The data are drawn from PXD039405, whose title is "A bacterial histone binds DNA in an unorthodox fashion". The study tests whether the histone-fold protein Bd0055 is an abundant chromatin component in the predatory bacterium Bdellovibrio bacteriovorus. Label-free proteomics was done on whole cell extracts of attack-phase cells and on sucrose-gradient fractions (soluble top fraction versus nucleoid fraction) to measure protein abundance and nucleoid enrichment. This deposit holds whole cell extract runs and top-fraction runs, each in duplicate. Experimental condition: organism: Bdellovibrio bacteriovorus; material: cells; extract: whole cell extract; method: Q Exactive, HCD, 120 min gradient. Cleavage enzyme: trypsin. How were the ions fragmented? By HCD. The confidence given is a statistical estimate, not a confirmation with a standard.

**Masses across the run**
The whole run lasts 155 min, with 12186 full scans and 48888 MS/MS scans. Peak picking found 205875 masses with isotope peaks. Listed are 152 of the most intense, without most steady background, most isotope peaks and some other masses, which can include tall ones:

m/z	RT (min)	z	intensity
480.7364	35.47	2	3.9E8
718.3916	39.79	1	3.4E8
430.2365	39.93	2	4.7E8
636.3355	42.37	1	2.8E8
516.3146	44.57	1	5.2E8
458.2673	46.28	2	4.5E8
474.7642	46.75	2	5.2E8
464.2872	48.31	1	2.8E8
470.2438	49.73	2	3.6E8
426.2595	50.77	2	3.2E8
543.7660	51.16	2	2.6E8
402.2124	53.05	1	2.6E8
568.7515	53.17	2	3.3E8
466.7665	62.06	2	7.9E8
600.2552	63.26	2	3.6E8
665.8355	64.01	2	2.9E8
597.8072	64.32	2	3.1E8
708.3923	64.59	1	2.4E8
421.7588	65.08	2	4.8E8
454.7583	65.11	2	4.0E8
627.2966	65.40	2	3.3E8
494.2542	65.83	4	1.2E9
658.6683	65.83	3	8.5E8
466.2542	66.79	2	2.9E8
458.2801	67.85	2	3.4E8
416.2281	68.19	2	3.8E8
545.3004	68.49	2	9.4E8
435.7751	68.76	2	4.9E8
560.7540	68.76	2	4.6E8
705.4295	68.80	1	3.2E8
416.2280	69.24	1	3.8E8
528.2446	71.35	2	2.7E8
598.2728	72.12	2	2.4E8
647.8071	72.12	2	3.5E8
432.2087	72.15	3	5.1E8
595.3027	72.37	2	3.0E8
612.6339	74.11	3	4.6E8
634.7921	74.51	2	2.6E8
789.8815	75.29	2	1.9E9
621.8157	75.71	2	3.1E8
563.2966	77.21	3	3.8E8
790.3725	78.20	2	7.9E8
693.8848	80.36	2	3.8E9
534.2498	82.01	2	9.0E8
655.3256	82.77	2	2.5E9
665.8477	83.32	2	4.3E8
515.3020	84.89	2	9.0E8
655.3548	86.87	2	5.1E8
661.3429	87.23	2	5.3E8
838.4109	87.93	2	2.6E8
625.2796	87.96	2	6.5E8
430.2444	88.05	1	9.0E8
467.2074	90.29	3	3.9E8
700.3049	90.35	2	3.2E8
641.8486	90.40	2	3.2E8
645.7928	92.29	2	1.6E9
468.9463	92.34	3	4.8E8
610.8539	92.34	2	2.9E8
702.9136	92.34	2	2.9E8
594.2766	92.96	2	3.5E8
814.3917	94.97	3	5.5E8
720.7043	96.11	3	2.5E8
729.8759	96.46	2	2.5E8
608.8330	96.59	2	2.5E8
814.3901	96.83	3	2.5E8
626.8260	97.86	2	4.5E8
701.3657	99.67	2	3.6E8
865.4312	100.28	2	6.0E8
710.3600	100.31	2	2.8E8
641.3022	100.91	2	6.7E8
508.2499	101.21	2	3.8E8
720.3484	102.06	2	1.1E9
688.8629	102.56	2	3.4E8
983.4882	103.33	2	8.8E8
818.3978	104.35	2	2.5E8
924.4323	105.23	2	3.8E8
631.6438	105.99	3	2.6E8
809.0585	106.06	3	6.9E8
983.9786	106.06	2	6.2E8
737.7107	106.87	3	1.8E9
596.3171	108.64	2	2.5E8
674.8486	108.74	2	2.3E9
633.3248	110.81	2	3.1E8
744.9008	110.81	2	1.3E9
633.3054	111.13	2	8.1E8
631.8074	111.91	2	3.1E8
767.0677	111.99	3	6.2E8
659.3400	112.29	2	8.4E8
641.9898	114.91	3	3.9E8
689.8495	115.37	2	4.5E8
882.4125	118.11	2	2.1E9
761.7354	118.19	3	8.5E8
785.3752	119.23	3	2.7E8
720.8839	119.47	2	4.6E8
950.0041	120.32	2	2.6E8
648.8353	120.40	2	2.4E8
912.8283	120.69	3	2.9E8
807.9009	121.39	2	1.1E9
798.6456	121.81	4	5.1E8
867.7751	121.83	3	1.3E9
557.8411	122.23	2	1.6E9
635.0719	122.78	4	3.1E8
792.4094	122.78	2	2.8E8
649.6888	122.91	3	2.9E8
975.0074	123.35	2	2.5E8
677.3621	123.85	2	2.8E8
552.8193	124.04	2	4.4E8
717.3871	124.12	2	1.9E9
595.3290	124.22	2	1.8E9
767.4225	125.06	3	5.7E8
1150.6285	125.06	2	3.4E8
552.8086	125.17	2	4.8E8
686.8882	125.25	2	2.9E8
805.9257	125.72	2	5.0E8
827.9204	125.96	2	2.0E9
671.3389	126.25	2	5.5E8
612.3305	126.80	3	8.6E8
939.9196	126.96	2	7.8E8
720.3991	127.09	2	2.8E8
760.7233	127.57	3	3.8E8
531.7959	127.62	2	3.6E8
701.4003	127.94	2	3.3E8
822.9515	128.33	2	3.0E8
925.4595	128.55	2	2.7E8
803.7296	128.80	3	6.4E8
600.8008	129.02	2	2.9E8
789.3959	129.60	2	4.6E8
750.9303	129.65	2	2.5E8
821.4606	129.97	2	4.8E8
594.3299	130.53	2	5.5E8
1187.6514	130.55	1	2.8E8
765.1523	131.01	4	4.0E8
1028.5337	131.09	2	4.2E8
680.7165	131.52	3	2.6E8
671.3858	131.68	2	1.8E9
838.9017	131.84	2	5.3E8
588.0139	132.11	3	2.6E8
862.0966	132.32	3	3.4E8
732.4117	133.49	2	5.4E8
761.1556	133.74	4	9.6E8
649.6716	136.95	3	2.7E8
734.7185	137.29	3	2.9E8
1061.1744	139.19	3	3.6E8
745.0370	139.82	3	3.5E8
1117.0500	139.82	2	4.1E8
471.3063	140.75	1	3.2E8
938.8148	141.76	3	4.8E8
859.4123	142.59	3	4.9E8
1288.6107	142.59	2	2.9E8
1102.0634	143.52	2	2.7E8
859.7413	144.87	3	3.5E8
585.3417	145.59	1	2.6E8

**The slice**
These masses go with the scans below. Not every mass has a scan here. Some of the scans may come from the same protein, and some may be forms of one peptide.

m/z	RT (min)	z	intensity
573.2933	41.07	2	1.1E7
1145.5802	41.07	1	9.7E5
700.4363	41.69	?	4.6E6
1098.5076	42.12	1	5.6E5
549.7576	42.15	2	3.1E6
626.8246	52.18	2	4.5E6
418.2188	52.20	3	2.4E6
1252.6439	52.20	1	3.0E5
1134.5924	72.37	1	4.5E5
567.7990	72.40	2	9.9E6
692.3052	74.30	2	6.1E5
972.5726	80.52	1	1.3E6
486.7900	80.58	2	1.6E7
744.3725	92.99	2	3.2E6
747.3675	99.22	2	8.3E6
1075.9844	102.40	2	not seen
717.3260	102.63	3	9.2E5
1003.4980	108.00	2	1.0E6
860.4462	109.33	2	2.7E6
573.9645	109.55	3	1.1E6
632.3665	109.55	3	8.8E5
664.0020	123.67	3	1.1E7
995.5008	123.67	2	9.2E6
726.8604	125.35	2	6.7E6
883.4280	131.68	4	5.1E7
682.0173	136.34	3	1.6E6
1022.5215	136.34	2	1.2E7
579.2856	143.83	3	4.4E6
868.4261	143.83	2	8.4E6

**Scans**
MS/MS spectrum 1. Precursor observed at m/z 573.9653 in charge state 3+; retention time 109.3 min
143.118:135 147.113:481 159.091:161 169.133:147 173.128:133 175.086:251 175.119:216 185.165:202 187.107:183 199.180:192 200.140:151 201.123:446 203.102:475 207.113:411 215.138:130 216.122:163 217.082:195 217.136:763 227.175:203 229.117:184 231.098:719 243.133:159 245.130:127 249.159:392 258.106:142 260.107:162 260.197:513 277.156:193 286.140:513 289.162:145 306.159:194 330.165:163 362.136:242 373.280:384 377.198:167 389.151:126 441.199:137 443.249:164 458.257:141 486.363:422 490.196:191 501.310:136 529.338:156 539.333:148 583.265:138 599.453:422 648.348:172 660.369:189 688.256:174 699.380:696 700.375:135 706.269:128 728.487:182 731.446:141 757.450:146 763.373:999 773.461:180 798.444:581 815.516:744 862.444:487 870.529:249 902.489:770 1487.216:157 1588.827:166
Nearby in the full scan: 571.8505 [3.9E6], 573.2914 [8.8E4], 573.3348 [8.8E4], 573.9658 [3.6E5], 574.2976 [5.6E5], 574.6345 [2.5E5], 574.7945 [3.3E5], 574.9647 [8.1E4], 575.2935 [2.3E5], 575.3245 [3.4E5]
Peak identities: 147.113 -> y1 +K, 260.197 -> y2 +L, 373.280 -> y3 +I, 486.363 -> y4 +L, 599.453 -> y5 +I, 728.487 -> y6 +E, 815.516 -> y7 +S, 231.098 -> b2 +TE, 362.136 -> b3 +M, 490.196 -> b4 +Q, 706.269 -> b6 +ES, 688.256 -> b6-H2O, 203.102 -> a2, 330.165 -> internal SEI, 443.249 -> internal SEIL
Proposed peptide: TEMQESAQSEILILK
Posterior probability: 99%
Protein: Uncharacterized protein (Bd0739, Q6MPV1)

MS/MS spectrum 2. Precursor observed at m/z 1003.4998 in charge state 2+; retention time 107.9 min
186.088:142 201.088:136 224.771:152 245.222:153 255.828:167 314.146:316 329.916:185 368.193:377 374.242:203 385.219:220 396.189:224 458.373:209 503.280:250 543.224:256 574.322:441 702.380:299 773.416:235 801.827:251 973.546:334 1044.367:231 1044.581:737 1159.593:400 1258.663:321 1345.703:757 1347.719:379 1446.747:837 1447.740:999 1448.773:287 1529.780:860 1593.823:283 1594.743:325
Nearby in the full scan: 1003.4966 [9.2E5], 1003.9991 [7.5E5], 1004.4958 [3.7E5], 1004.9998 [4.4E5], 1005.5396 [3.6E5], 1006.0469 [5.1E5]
Peak identities: 374.242 -> y3 +NLK, 503.280 -> y4 +E, 574.322 -> y5 +A, 702.380 -> y6 +Q, 773.416 -> y7 +A, 973.546 -> y9 +SL, 1044.581 -> y10 +A, 1159.593 -> y11 +D, 1258.663 -> y12 +V, 1345.703 -> y13 +S, 1446.747 -> y14 +T, 314.146 -> b4, 1529.780 -> y15-CH4SO, 396.189 -> b5-NH3, 543.224 -> b6-NH3, 186.088 -> internal AN, 201.088 -> internal AE, 1447.740 -> y14 iso1
Proposed peptide: GAANVM[Oxidation]TSVDASLAQAENLK
Posterior probability: 99%
Protein: Uncharacterized protein (Bd0739, Q6MPV1)

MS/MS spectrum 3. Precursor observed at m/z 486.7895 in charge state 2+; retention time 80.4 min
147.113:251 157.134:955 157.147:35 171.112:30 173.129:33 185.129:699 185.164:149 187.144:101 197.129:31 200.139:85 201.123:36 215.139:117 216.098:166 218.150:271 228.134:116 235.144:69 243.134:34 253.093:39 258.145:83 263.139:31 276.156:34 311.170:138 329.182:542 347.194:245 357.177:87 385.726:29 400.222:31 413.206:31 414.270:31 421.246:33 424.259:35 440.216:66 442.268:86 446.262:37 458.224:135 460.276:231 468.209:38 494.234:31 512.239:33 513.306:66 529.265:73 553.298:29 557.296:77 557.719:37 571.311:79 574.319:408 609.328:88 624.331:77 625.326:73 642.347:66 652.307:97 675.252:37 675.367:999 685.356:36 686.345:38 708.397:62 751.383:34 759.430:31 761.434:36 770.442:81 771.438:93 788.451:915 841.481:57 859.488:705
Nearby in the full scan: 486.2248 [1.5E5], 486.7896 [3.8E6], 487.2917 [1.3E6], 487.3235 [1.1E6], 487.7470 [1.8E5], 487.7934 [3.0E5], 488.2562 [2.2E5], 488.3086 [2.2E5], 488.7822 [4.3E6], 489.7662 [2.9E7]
Peak identities: 147.113 -> y1 +K, 218.150 -> y2 +A, 347.194 -> y3 +E, 460.276 -> y4 +L, 574.319 -> y5 +N, 675.367 -> y6 +T, 788.451 -> y7 +L, 859.488 -> y8 +A, 185.129 -> b2 +LA, 513.306 -> b5 +LTN, 200.139 -> y2-H2O, 201.123 -> y2-NH3, 329.182 -> y3-H2O, 442.268 -> y4-H2O, 557.296 -> y5-NH3, 770.442 -> y7-H2O, 385.726 -> y7-H2O²⁺, 841.481 -> y8-H2O, 421.246 -> y8-H2O²⁺, 157.134 -> a2, 187.144 -> internal LT-CO, 197.129 -> internal LT-H2O, 215.139 -> internal LT, 216.098 -> internal TN, 228.134 -> internal NL, 243.134 -> internal LE, 357.177 -> internal NLE, 400.222 -> internal ALTN, 458.224 -> internal TNLE
Proposed peptide: LALTNLEAK
Posterior probability: 99%
Protein: Uncharacterized protein (Bd0739, Q6MPV1)

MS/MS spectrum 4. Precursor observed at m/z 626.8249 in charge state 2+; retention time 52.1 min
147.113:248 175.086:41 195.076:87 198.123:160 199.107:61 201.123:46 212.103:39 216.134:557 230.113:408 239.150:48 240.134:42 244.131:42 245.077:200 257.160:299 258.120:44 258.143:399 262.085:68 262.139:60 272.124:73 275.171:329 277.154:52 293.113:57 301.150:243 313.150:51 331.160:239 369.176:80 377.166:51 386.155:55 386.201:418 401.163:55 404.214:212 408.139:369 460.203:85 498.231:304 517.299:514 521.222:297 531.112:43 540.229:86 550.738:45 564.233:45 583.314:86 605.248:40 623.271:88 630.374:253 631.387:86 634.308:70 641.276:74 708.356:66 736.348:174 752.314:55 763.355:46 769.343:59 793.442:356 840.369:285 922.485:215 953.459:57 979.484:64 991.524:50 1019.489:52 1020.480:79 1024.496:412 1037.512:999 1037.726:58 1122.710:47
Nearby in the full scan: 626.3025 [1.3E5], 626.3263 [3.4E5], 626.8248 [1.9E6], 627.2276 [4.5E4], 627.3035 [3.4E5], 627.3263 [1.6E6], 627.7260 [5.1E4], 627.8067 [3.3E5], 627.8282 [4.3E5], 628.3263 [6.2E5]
Peak identities: 147.113 -> y1 +K, 275.171 -> y2 +Q, 404.214 -> y3 +E, 517.299 -> y4 +L, 630.374 -> y5 +I, 793.442 -> y6 +Y, 922.485 -> y7 +E, 1037.512 -> y8 +D, 583.314 -> y9²⁺ +K, 216.134 -> b2 +SK, 331.160 -> b3 +D, 460.203 -> b4 +E, 623.271 -> b5 +Y, 736.348 -> b6 +I, 257.160 -> y2-H2O, 258.143 -> y2-NH3, 386.201 -> y3-H2O, 1020.480 -> y8-NH3, 198.123 -> b2-H2O, 199.107 -> b2-NH3, 313.150 -> b3-H2O, 708.356 -> a6, 245.077 -> internal DE, 277.154 -> internal YI, 293.113 -> internal EY, 408.139 -> internal DEY, 521.222 -> internal DEYI
Proposed peptide: SKDEYILEQK
Posterior probability: 99%
Protein: Uncharacterized protein (Bd0739, Q6MPV1)

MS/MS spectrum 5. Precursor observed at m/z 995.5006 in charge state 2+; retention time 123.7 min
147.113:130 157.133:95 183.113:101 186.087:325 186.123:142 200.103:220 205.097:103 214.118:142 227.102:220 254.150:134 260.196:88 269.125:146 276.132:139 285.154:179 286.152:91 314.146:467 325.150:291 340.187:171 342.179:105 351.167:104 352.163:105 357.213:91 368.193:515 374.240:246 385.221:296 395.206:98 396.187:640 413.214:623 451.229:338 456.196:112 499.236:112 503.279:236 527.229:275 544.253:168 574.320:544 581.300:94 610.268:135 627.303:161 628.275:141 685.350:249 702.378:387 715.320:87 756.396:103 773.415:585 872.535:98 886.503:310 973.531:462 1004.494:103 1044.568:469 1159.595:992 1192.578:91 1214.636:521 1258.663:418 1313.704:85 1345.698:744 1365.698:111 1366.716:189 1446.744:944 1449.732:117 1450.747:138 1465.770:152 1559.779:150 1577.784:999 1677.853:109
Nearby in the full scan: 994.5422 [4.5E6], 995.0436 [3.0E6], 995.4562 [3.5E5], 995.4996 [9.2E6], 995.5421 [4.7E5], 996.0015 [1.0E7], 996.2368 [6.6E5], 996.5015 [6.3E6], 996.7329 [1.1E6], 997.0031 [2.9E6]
Relative to scan 2, this peptide measures about 16.00 Da lighter. Recurring here: that scan's y6, y7, y9, y10, y11, y12, y13 and y14.
Peak identities: 147.113 -> y1 +K, 260.196 -> y2 +L, 374.240 -> y3 +N, 503.279 -> y4 +E, 574.320 -> y5 +A, 702.378 -> y6 +Q, 773.415 -> y7 +A, 886.503 -> y8 +L, 973.531 -> y9 +S, 1044.568 -> y10 +A, 1159.595 -> y11 +D, 1258.663 -> y12 +V, 1345.698 -> y13 +S, 1446.744 -> y14 +T, 1577.784 -> y15 +M, 200.103 -> b3 +GAA, 314.146 -> b4 +N, 413.214 -> b5 +V, 544.253 -> b6 +M, 357.213 -> y3-NH3, 685.350 -> y6-NH3, 756.396 -> y7-NH3, 1559.779 -> y15-H2O, 395.206 -> b5-H2O, 396.187 -> b5-NH3, 527.229 -> b6-NH3, 628.275 -> b7-NH3, 286.152 -> a4, 385.221 -> a5, 186.087 -> internal AN, 186.123 -> internal NV-CO, 214.118 -> internal NV, 285.154 -> internal ANV
Proposed peptide: GAANVMTSVDASLAQAENLK
Posterior probability: 99%
Protein: Uncharacterized protein (Bd0739, Q6MPV1)

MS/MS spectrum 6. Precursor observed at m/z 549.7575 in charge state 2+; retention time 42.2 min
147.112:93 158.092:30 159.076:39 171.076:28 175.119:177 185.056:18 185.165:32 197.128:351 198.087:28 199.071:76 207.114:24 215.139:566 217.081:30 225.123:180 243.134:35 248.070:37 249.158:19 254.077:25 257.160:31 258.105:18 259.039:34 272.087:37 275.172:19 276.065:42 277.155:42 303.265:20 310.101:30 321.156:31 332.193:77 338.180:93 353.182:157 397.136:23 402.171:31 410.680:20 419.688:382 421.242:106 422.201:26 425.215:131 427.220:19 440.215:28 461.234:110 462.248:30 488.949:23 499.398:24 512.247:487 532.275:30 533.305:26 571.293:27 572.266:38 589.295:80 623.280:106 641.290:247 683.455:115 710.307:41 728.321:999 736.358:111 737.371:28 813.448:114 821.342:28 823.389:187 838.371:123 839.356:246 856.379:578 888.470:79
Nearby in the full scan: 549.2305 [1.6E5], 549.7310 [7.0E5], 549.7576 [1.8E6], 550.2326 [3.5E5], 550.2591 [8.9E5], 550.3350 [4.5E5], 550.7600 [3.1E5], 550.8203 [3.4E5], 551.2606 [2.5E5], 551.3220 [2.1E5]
Peak identities: 175.119 -> y1 +R, 338.180 -> y2 +Y, 425.215 -> y3 +S, 512.247 -> y4 +S, 641.290 -> y5 +E, 728.321 -> y6 +S, 856.379 -> y7 +Q, 243.134 -> b2 +EI, 158.092 -> y1-NH3, 321.156 -> y2-NH3, 623.280 -> y5-H2O, 710.307 -> y6-H2O, 838.371 -> y7-H2O, 839.356 -> y7-NH3, 419.688 -> y7-H2O²⁺, 225.123 -> b2-H2O, 353.182 -> b3-H2O, 440.215 -> b4-H2O, 215.139 -> a2, 199.071 -> internal SE-H2O, 217.081 -> internal SE
Proposed peptide: EIQSESSYR
Posterior probability: 99%
Protein: Uncharacterized protein (Bd0739, Q6MPV1)

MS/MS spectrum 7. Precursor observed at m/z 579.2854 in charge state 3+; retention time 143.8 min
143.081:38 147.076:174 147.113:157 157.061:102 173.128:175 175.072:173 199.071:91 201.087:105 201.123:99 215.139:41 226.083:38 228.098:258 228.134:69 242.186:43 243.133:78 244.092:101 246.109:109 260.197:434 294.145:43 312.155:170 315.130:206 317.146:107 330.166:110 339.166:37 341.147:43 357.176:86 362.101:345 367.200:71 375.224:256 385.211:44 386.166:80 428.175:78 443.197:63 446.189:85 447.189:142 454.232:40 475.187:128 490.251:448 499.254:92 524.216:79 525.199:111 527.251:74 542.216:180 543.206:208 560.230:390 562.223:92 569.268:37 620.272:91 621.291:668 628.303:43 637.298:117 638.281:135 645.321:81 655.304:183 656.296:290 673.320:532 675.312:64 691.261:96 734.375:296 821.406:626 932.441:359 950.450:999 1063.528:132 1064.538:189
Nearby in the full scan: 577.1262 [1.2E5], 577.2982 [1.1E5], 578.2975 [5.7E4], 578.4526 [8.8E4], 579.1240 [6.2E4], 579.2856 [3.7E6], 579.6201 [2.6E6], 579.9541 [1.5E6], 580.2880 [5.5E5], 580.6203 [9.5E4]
Peak identities: 147.113 -> y1 +K, 260.197 -> y2 +L, 375.224 -> y3 +D, 490.251 -> y4 +D, 621.291 -> y5 +M, 734.375 -> y6 +L, 821.406 -> y7 +S, 950.450 -> y8 +E, 1063.528 -> y9 +I, 175.072 -> b2 +SS, 246.109 -> b3 +A, 317.146 -> b4 +A, 446.189 -> b5 +E, 560.230 -> b6 +N, 673.320 -> b7 +L, 242.186 -> y2-H2O, 932.441 -> y8-H2O, 157.061 -> b2-H2O, 228.098 -> b3-H2O, 428.175 -> b5-H2O, 542.216 -> b6-H2O, 543.206 -> b6-NH3, 655.304 -> b7-H2O, 147.076 -> a2, 645.321 -> a7, 143.081 -> internal AA, 173.128 -> internal SL-CO, 201.087 -> internal AE, 201.123 -> internal SL, 215.139 -> internal IE-CO, 226.083 -> internal EN-H2O, 228.134 -> internal NL, 243.133 -> internal IE, 244.092 -> internal EN, 312.155 -> internal IES-H2O, 315.130 -> internal AEN, 330.166 -> internal IES, 339.166 -> internal ENL-H2O, 357.176 -> internal ENL, 362.101 -> internal MDD, 386.166 -> internal AAEN, 447.189 -> internal SLMD, 475.187 -> internal LMDD
Proposed peptide: SSAAENLIESLMDDLK
Posterior probability: 99%
Protein: Uncharacterized protein (Bd0739, Q6MPV1)

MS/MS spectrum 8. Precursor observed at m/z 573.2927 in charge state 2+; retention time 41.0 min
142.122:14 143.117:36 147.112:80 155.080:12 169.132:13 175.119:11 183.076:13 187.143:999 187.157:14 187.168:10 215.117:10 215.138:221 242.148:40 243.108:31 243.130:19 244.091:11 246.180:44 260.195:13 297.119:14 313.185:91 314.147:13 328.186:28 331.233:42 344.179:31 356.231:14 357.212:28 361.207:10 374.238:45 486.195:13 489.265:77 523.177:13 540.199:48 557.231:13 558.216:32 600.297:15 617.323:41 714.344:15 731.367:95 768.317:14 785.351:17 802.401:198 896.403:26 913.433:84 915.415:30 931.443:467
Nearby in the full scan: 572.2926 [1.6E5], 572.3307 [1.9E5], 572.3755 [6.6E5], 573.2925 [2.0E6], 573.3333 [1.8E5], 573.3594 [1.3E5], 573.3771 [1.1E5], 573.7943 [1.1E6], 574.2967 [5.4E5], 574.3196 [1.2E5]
Peak identities: 147.112 -> y1 +K, 246.180 -> y2 +V, 374.238 -> y3 +Q, 489.265 -> y4 +D, 617.323 -> y5 +Q, 731.367 -> y6 +N, 802.401 -> y7 +A, 931.443 -> y8 +E, 215.138 -> b2 +TI, 344.179 -> b3 +E, 357.212 -> y3-NH3, 600.297 -> y5-NH3, 714.344 -> y6-NH3, 913.433 -> y8-H2O, 187.143 -> a2, 243.108 -> internal NQ, 244.091 -> internal QD, 314.147 -> internal ANQ, 486.195 -> internal NQDQ
Proposed peptide: TIEANQDQVK
Posterior probability: 99%
Protein: Uncharacterized protein (Bd0739, Q6MPV1)

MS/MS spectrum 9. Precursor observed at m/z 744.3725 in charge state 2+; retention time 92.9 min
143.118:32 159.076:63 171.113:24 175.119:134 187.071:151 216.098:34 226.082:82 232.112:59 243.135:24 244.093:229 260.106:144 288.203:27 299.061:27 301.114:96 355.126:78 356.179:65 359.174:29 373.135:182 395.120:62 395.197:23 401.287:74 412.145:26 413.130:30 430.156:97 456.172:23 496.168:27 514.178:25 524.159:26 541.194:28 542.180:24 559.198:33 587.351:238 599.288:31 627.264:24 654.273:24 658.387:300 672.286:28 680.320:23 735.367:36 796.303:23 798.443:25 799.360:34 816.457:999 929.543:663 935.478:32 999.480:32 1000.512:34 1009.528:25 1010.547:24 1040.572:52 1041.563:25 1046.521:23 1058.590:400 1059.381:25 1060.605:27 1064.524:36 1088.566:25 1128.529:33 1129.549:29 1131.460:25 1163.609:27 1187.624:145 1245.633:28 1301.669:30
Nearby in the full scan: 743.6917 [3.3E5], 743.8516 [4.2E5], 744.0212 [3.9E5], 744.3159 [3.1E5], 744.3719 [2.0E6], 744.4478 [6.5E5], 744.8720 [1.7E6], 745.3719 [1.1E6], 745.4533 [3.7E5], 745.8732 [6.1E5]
Peak identities: 175.119 -> y1 +R, 288.203 -> y2 +I, 401.287 -> y3 +I, 587.351 -> y5 +GE, 658.387 -> y6 +A, 816.457 -> y8 +AS, 929.543 -> y9 +L, 1058.590 -> y10 +E, 1187.624 -> y11 +E, 1301.669 -> y12 +N, 187.071 -> b2 +GE, 301.114 -> b3 +N, 430.156 -> b4 +E, 559.198 -> b5 +E, 672.286 -> b6 +L, 798.443 -> y8-H2O, 1040.572 -> y10-H2O, 1041.563 -> y10-NH3, 412.145 -> b4-H2O, 413.130 -> b4-NH3, 541.194 -> b5-H2O, 654.273 -> b6-H2O, 159.076 -> a2, 735.367 -> parent-H2O²⁺, 216.098 -> internal SAG, 226.082 -> internal EN-H2O, 243.135 -> internal EL, 244.093 -> internal EN, 355.126 -> internal ENE-H2O, 373.135 -> internal ENE
Proposed peptide: GENEELASAGEIIR
Posterior probability: 99%
Protein: Uncharacterized protein (Bd0739, Q6MPV1)

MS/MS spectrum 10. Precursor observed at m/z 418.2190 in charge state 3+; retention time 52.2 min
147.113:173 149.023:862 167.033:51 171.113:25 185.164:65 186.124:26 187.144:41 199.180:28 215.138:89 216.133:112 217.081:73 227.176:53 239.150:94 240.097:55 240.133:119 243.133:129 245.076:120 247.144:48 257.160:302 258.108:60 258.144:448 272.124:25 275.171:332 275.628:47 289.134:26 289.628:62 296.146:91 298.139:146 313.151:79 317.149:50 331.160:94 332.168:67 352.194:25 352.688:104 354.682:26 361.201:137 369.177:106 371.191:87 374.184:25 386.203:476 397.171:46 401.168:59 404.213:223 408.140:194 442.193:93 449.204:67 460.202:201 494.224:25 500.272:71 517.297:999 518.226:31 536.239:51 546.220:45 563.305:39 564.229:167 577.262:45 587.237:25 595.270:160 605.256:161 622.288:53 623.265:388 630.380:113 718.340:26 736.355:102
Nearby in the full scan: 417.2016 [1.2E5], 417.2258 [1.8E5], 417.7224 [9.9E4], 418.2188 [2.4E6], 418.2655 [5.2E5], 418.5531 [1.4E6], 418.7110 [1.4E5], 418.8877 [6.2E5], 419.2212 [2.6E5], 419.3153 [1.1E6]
Same neutral mass as scan 4, at another charge and at about the same time. Recurring here: scan 4's b4, b5, b6, y1, y2, y3, y4 and y5.
Peak identities: 147.113 -> y1 +K, 275.171 -> y2 +Q, 404.213 -> y3 +E, 517.297 -> y4 +L, 630.380 -> y5 +I, 216.133 -> b2 +SK, 331.160 -> b3 +D, 460.202 -> b4 +E, 623.265 -> b5 +Y, 736.355 -> b6 +I, 257.160 -> y2-H2O, 258.144 -> y2-NH3, 386.203 -> y3-H2O, 500.272 -> y4-NH3, 313.151 -> b3-H2O, 442.193 -> b4-H2O, 605.256 -> b5-H2O, 718.340 -> b6-H2O, 595.270 -> a5, 199.180 -> internal IL-CO, 215.138 -> internal LE-CO, 217.081 -> internal DE-CO, 227.176 -> internal IL, 240.097 -> internal EQ-H2O, 243.133 -> internal LE, 245.076 -> internal DE, 258.108 -> internal EQ, 371.191 -> internal LEQ, 408.140 -> internal DEY
Proposed peptide: SKDEYILEQK
Posterior probability: 99%
Protein: Uncharacterized protein (Bd0739, Q6MPV1)

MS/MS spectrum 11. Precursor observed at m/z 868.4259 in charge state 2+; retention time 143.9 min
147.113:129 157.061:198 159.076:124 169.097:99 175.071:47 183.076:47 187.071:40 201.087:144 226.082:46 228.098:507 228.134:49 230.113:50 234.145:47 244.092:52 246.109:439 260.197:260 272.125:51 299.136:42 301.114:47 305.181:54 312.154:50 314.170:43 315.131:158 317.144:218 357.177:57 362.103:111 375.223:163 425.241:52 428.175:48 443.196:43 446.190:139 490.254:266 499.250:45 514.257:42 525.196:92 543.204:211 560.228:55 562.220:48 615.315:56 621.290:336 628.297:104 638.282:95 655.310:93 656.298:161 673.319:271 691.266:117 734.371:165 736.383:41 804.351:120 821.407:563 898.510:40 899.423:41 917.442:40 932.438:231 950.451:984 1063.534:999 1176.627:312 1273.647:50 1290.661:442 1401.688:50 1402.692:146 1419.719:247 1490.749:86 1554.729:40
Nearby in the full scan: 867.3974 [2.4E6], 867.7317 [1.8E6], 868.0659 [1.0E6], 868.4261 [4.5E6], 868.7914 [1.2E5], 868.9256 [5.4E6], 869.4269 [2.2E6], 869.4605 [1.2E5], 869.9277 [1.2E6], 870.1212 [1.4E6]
Same neutral mass as scan 7, at another charge and at about the same time. Shared peaks include scan 7's y2, y3, y4, y5, y6, y7, y8 and y9.
Peak identities: 147.113 -> y1 +K, 260.197 -> y2 +L, 375.223 -> y3 +D, 490.254 -> y4 +D, 621.290 -> y5 +M, 734.371 -> y6 +L, 821.407 -> y7 +S, 950.451 -> y8 +E, 1063.534 -> y9 +I, 1176.627 -> y10 +L, 1290.661 -> y11 +N, 1419.719 -> y12 +E, 1490.749 -> y13 +A, 175.071 -> b2 +SS, 246.109 -> b3 +A, 317.144 -> b4 +A, 446.190 -> b5 +E, 560.228 -> b6 +N, 673.319 -> b7 +L, 932.438 -> y8-H2O, 1273.647 -> y11-NH3, 1401.688 -> y12-H2O, 1402.692 -> y12-NH3, 157.061 -> b2-H2O, 228.098 -> b3-H2O, 299.136 -> b4-H2O, 428.175 -> b5-H2O, 543.204 -> b6-NH3, 655.310 -> b7-H2O, 656.298 -> b7-NH3, 159.076 -> internal SA, 183.076 -> internal AE-H2O, 201.087 -> internal AE, 226.082 -> internal EN-H2O, 228.134 -> internal NL, 230.113 -> internal SAA, 244.092 -> internal EN, 272.125 -> internal AAE, 315.131 -> internal AEN, 357.177 -> internal ENL, 362.103 -> internal MDD
Proposed peptide: SSAAENLIESLMDDLK
Posterior probability: 99%
Protein: Uncharacterized protein (Bd0739, Q6MPV1)

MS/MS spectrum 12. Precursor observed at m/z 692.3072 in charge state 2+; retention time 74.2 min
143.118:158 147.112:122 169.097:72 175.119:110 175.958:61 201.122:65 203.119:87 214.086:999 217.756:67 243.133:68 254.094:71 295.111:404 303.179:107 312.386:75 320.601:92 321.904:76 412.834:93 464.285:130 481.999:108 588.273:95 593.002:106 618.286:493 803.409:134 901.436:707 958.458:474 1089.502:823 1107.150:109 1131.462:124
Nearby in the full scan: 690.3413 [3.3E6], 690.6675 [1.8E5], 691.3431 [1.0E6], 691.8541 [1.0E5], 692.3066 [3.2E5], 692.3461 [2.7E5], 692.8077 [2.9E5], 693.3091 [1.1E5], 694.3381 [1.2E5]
Peak identities: 175.119 -> y1 +R, 303.179 -> y2 +Q, 618.286 -> y5 +GEE, 901.436 -> y8 +PSV, 958.458 -> y9 +G, 1089.502 -> y10 +M, 295.111 -> b2 +FM[Oxidation]
Proposed peptide: FM[Oxidation]MGPSVGEEQR
Posterior probability: 99%
Protein: Uncharacterized protein (Bd0739, Q6MPV1)

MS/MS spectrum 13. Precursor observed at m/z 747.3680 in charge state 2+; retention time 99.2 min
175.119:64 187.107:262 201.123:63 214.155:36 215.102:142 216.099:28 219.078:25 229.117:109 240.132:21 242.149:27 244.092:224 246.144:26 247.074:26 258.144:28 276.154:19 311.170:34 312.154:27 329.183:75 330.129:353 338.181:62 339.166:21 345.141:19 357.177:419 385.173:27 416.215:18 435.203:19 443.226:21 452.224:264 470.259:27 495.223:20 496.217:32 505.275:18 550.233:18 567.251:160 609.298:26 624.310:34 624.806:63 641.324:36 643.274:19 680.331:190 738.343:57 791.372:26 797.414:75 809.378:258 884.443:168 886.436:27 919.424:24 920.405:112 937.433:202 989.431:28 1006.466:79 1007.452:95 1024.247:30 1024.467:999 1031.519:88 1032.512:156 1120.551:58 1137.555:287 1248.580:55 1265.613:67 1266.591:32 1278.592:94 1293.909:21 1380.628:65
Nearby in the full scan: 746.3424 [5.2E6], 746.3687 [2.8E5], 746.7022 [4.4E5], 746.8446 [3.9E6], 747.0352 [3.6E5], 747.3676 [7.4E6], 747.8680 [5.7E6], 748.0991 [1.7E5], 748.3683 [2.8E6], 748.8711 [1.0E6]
Peak identities: 175.119 -> y1 +R, 338.181 -> y2 +Y, 452.224 -> y3 +N, 567.251 -> y4 +D, 680.331 -> y5 +L, 809.378 -> y6 +E, 937.433 -> y7 +Q, 1024.467 -> y8 +S, 1137.555 -> y9 +L, 1265.613 -> y10 +Q, 1380.628 -> y11 +D, 229.117 -> b2 +ID, 357.177 -> b3 +Q, 470.259 -> b4 +L, 435.203 -> y3-NH3, 791.372 -> y6-H2O, 919.424 -> y7-H2O, 920.405 -> y7-NH3, 1006.466 -> y8-H2O, 1248.580 -> y10-NH3, 624.310 -> y10-H2O²⁺, 339.166 -> b3-H2O, 201.123 -> a2, 329.183 -> a3, 214.155 -> internal QL-CO, 216.099 -> internal SQ, 242.149 -> internal QL, 244.092 -> internal DQ, 345.141 -> internal SQE
Proposed peptide: IDQLSQELDNYR
Posterior probability: 99%
Protein: Uncharacterized protein (Bd0739, Q6MPV1)

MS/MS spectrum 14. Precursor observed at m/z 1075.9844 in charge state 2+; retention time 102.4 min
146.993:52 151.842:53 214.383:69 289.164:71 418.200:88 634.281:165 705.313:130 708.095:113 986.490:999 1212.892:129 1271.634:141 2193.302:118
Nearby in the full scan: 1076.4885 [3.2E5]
Peak identities: 289.164 -> y2 +NR, 418.200 -> y3 +E, 634.281 -> y5 +TD, 705.313 -> y6 +A, 986.490 -> y9 +PAL, 1271.634 -> y12 +N[Deamidated]GL
Proposed peptide: ANDTGEEYN[Deamidated]GLPALATDENR
Posterior probability: 70%
Runners-up: ANDTGEEYNGLPALATDENR as its M+1 isotope, 20%
Either deamidation, or the instrument picked a heavier isotope.
Protein: Uncharacterized protein (Bd0739, Q6MPV1)

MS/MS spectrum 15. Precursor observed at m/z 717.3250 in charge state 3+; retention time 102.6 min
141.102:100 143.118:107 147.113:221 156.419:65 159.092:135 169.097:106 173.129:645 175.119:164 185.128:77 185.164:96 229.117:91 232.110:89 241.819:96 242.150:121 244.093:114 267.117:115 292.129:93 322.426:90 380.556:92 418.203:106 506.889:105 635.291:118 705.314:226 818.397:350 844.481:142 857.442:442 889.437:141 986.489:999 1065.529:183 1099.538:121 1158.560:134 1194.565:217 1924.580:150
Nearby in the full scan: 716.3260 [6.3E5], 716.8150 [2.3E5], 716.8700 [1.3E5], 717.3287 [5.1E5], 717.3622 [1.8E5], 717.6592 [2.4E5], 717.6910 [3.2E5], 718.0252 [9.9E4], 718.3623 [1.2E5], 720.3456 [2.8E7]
Peak identities: 175.119 -> y1 +R, 418.203 -> y3 +EN, 267.117 -> y4²⁺ +D, 705.314 -> y6 +AT, 818.397 -> y7 +L, 889.437 -> y8 +A, 986.489 -> y9 +P
Proposed peptide: ANDTGEEYNGLPALATDENR
Posterior probability: 90%
Protein: Uncharacterized protein (Bd0739, Q6MPV1)

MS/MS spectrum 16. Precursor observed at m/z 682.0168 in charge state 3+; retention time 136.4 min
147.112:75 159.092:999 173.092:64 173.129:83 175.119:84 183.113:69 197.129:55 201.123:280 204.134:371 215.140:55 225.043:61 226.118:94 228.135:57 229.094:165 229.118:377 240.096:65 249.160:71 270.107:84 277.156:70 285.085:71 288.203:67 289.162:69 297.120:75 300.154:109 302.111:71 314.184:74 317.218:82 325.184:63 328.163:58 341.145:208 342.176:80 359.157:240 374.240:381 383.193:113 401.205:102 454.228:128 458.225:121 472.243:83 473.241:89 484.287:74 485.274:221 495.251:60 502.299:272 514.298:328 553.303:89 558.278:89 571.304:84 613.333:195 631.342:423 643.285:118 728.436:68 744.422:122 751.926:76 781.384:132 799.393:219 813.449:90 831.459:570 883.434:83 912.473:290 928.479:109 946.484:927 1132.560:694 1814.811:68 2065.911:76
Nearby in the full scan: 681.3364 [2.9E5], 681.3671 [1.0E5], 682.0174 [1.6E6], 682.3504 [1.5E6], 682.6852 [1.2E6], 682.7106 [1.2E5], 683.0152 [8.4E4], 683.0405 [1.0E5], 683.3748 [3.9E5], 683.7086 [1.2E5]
Peak identities: 147.112 -> y1 +K, 204.134 -> y2 +G, 317.218 -> y3 +L, 374.240 -> y4 +G, 502.299 -> y5 +Q, 631.342 -> y6 +E, 744.422 -> y7 +L, 831.459 -> y8 +S, 946.484 -> y9 +D, 1132.560 -> y10 +W, 229.118 -> b2 +LD, 300.154 -> b3 +A, 401.205 -> b4 +T, 472.243 -> b5 +A, 571.304 -> b6 +V, 799.393 -> b9 +GGN, 912.473 -> b10 +I, 485.274 -> y5-NH3, 613.333 -> y6-H2O, 813.449 -> y8-H2O, 928.479 -> y9-H2O, 558.278 -> y10-NH3²⁺, 383.193 -> b4-H2O, 454.228 -> b5-H2O, 553.303 -> b6-H2O, 781.384 -> b9-H2O, 201.123 -> a2, 173.092 -> internal AT, 228.135 -> internal NI, 229.094 -> internal GGN, 302.111 -> internal WD, 328.163 -> internal VGGN, 342.176 -> internal GGNI, 359.157 -> internal DATA, 458.225 -> internal SLEQ, 159.092 -> imm(W)
Proposed peptide: LDATAVGGNIWDSLEQGLGK
Posterior probability: 99%
Protein: Uncharacterized protein (Bd0739, Q6MPV1)

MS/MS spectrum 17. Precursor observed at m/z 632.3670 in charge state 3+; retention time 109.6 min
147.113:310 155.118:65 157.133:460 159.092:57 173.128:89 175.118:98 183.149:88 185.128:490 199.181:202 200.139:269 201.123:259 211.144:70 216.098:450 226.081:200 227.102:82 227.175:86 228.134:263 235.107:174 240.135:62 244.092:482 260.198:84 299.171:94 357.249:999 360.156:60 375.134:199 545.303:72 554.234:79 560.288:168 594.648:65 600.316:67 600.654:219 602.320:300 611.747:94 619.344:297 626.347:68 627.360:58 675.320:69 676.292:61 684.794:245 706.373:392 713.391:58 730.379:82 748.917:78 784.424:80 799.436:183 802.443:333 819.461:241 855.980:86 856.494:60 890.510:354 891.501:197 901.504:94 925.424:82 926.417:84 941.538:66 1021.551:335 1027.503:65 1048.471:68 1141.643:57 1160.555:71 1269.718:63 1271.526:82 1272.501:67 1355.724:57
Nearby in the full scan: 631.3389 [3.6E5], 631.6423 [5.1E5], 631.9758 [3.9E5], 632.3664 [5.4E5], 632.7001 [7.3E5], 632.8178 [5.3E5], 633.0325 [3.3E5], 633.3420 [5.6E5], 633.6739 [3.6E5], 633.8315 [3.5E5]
Compared with scan 3, the neutral mass is about 922.51 Da heavier. Shared peaks include that scan's b2 and y1. Moved by the same mass: that scan's y3 to 1269.718 (y11 here).
Peak identities: 147.113 -> y1 +K, 260.198 -> y2 +L, 357.249 -> y3 +P, 941.538 -> y8, 1269.718 -> y11 +EAK, 748.917 -> y13²⁺ +NL, 799.436 -> y14²⁺ +T, 855.980 -> y15²⁺ +L, 891.501 -> y16²⁺ +A, 185.128 -> b2 +LA, 626.347 -> y11-H2O²⁺, 157.133 -> a2
Proposed peptide: LALTNLEAKEENLVPLK
Posterior probability: 99%
Protein: Uncharacterized protein (Bd0739, Q6MPV1)

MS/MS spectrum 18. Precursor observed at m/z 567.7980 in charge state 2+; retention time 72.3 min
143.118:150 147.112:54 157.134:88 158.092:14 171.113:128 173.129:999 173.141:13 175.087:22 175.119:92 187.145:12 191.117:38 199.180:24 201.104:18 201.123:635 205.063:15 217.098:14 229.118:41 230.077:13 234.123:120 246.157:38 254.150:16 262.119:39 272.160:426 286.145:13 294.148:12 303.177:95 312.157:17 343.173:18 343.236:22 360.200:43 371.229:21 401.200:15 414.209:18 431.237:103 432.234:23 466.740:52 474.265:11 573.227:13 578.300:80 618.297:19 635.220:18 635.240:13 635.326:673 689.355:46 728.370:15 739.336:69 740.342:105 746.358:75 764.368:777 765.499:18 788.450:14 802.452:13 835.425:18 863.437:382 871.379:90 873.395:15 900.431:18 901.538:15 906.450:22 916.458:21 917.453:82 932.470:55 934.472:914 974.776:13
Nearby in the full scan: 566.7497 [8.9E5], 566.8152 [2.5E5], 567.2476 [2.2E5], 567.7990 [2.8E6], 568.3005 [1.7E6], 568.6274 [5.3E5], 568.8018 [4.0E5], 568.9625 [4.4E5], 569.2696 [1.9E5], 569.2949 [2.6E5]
Peak identities: 175.119 -> y1 +R, 246.157 -> y2 +A, 360.200 -> y3 +N, 431.237 -> y4 +A, 578.300 -> y5 +F, 635.326 -> y6 +G, 764.368 -> y7 +E, 863.437 -> y8 +V, 934.472 -> y9 +A, 201.123 -> b2 +TV, 272.160 -> b3 +A, 371.229 -> b4 +V, 158.092 -> y1-NH3, 343.173 -> y3-NH3, 414.209 -> y4-NH3, 618.297 -> y6-NH3, 746.358 -> y7-H2O, 916.458 -> y9-H2O, 917.453 -> y9-NH3, 254.150 -> b3-H2O, 173.129 -> a2, 343.236 -> a4, 143.118 -> internal VA-CO, 171.113 -> internal VA, 229.118 -> internal VE
Proposed peptide: TVAVEGFANAR
Posterior probability: 99%
Protein: Uncharacterized protein (Bd0739, Q6MPV1)

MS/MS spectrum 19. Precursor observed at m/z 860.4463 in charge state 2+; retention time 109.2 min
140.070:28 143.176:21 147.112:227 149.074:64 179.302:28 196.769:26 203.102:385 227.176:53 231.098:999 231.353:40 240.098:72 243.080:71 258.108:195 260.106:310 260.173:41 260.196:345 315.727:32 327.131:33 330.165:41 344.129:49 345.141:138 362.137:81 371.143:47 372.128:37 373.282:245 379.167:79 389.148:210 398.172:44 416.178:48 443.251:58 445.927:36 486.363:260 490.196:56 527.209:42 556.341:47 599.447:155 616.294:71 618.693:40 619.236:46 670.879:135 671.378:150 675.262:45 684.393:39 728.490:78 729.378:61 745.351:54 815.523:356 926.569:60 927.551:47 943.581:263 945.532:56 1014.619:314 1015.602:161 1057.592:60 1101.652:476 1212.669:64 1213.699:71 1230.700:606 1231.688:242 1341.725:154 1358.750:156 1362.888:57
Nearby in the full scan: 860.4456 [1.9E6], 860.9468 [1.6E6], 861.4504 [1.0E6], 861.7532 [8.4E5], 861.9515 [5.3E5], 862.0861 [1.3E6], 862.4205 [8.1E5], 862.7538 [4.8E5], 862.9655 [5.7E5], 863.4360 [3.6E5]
The same neutral mass as scan 1, at another charge and at about the same time. The peaks in common include that scan's b4, y1, y2, y3, y4, y5, y6 and y7.
Peak identities: 147.112 -> y1 +K, 260.196 -> y2 +L, 373.282 -> y3 +I, 486.363 -> y4 +L, 599.447 -> y5 +I, 728.490 -> y6 +E, 815.523 -> y7 +S, 943.581 -> y8 +Q, 1014.619 -> y9 +A, 1101.652 -> y10 +S, 1230.700 -> y11 +E, 1358.750 -> y12 +Q, 231.098 -> b2 +TE, 362.137 -> b3 +M, 490.196 -> b4 +Q, 619.236 -> b5 +E, 1341.725 -> y12-NH3, 670.879 -> y12-H2O²⁺, 344.129 -> b3-H2O, 203.102 -> a2, 227.176 -> internal IL, 240.098 -> internal QE-H2O, 258.108 -> internal QE, 260.106 -> internal MQ, 327.131 -> internal QES-H2O, 330.165 -> internal SEI, 345.141 -> internal QES, 389.148 -> internal EMQ, 416.178 -> internal QESA, 443.251 -> internal SEIL, 671.378 -> y12-H2O²⁺ iso1
Proposed peptide: TEMQESAQSEILILK
Posterior probability: 99%
Protein: Uncharacterized protein (Bd0739, Q6MPV1)

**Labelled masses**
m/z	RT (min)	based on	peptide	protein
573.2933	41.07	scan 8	TIEANQDQVK	Uncharacterized protein (Q6MPV1)
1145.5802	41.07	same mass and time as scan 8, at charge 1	TIEANQDQVK	Uncharacterized protein (Q6MPV1)
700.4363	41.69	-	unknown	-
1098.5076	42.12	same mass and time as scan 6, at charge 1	EIQSESSYR	Uncharacterized protein (Q6MPV1)
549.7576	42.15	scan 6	EIQSESSYR	Uncharacterized protein (Q6MPV1)
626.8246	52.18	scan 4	SKDEYILEQK	Uncharacterized protein (Q6MPV1)
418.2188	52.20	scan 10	SKDEYILEQK	Uncharacterized protein (Q6MPV1)
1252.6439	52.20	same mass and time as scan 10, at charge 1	SKDEYILEQK	Uncharacterized protein (Q6MPV1)
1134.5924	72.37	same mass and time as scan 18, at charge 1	TVAVEGFANAR	Uncharacterized protein (Q6MPV1)
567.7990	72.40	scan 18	TVAVEGFANAR	Uncharacterized protein (Q6MPV1)
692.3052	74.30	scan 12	FM[Oxidation]MGPSVGEEQR	Uncharacterized protein (Q6MPV1)
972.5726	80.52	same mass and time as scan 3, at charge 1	LALTNLEAK	Uncharacterized protein (Q6MPV1)
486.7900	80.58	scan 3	LALTNLEAK	Uncharacterized protein (Q6MPV1)
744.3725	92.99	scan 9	GENEELASAGEIIR	Uncharacterized protein (Q6MPV1)
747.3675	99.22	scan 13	IDQLSQELDNYR	Uncharacterized protein (Q6MPV1)
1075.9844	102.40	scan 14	ANDTGEEYN[Deamidated]GLPALATDENR (uncertain)	Uncharacterized protein (Q6MPV1)
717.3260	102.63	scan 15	ANDTGEEYNGLPALATDENR	Uncharacterized protein (Q6MPV1)
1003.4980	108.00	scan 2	GAANVM[Oxidation]TSVDASLAQAENLK	Uncharacterized protein (Q6MPV1)
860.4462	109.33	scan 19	TEMQESAQSEILILK	Uncharacterized protein (Q6MPV1)
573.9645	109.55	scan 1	TEMQESAQSEILILK	Uncharacterized protein (Q6MPV1)
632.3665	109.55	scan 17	LALTNLEAKEENLVPLK	Uncharacterized protein (Q6MPV1)
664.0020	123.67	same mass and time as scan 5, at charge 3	GAANVMTSVDASLAQAENLK	Uncharacterized protein (Q6MPV1)
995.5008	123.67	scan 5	GAANVMTSVDASLAQAENLK	Uncharacterized protein (Q6MPV1)
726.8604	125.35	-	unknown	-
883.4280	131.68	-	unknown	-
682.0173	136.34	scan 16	LDATAVGGNIWDSLEQGLGK	Uncharacterized protein (Q6MPV1)
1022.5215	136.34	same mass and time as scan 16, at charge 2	LDATAVGGNIWDSLEQGLGK	Uncharacterized protein (Q6MPV1)
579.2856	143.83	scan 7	SSAAENLIESLMDDLK	Uncharacterized protein (Q6MPV1)
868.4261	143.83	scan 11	SSAAENLIESLMDDLK	Uncharacterized protein (Q6MPV1)

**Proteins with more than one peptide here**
- Scans 1, 2, 3, 4, 5, 6, 7, 8, 9, 10, 11, 12, 13, 14, 15, 16, 17, 18 and 19: 14 peptides of Uncharacterized protein (Bd0739, Q6MPV1). These scans cover residues 8-72, 133-144, 209-219, 243-262, 280-293, 311-325, 380-389, 392-403, 412-421 and 429-445 of its 448 residues.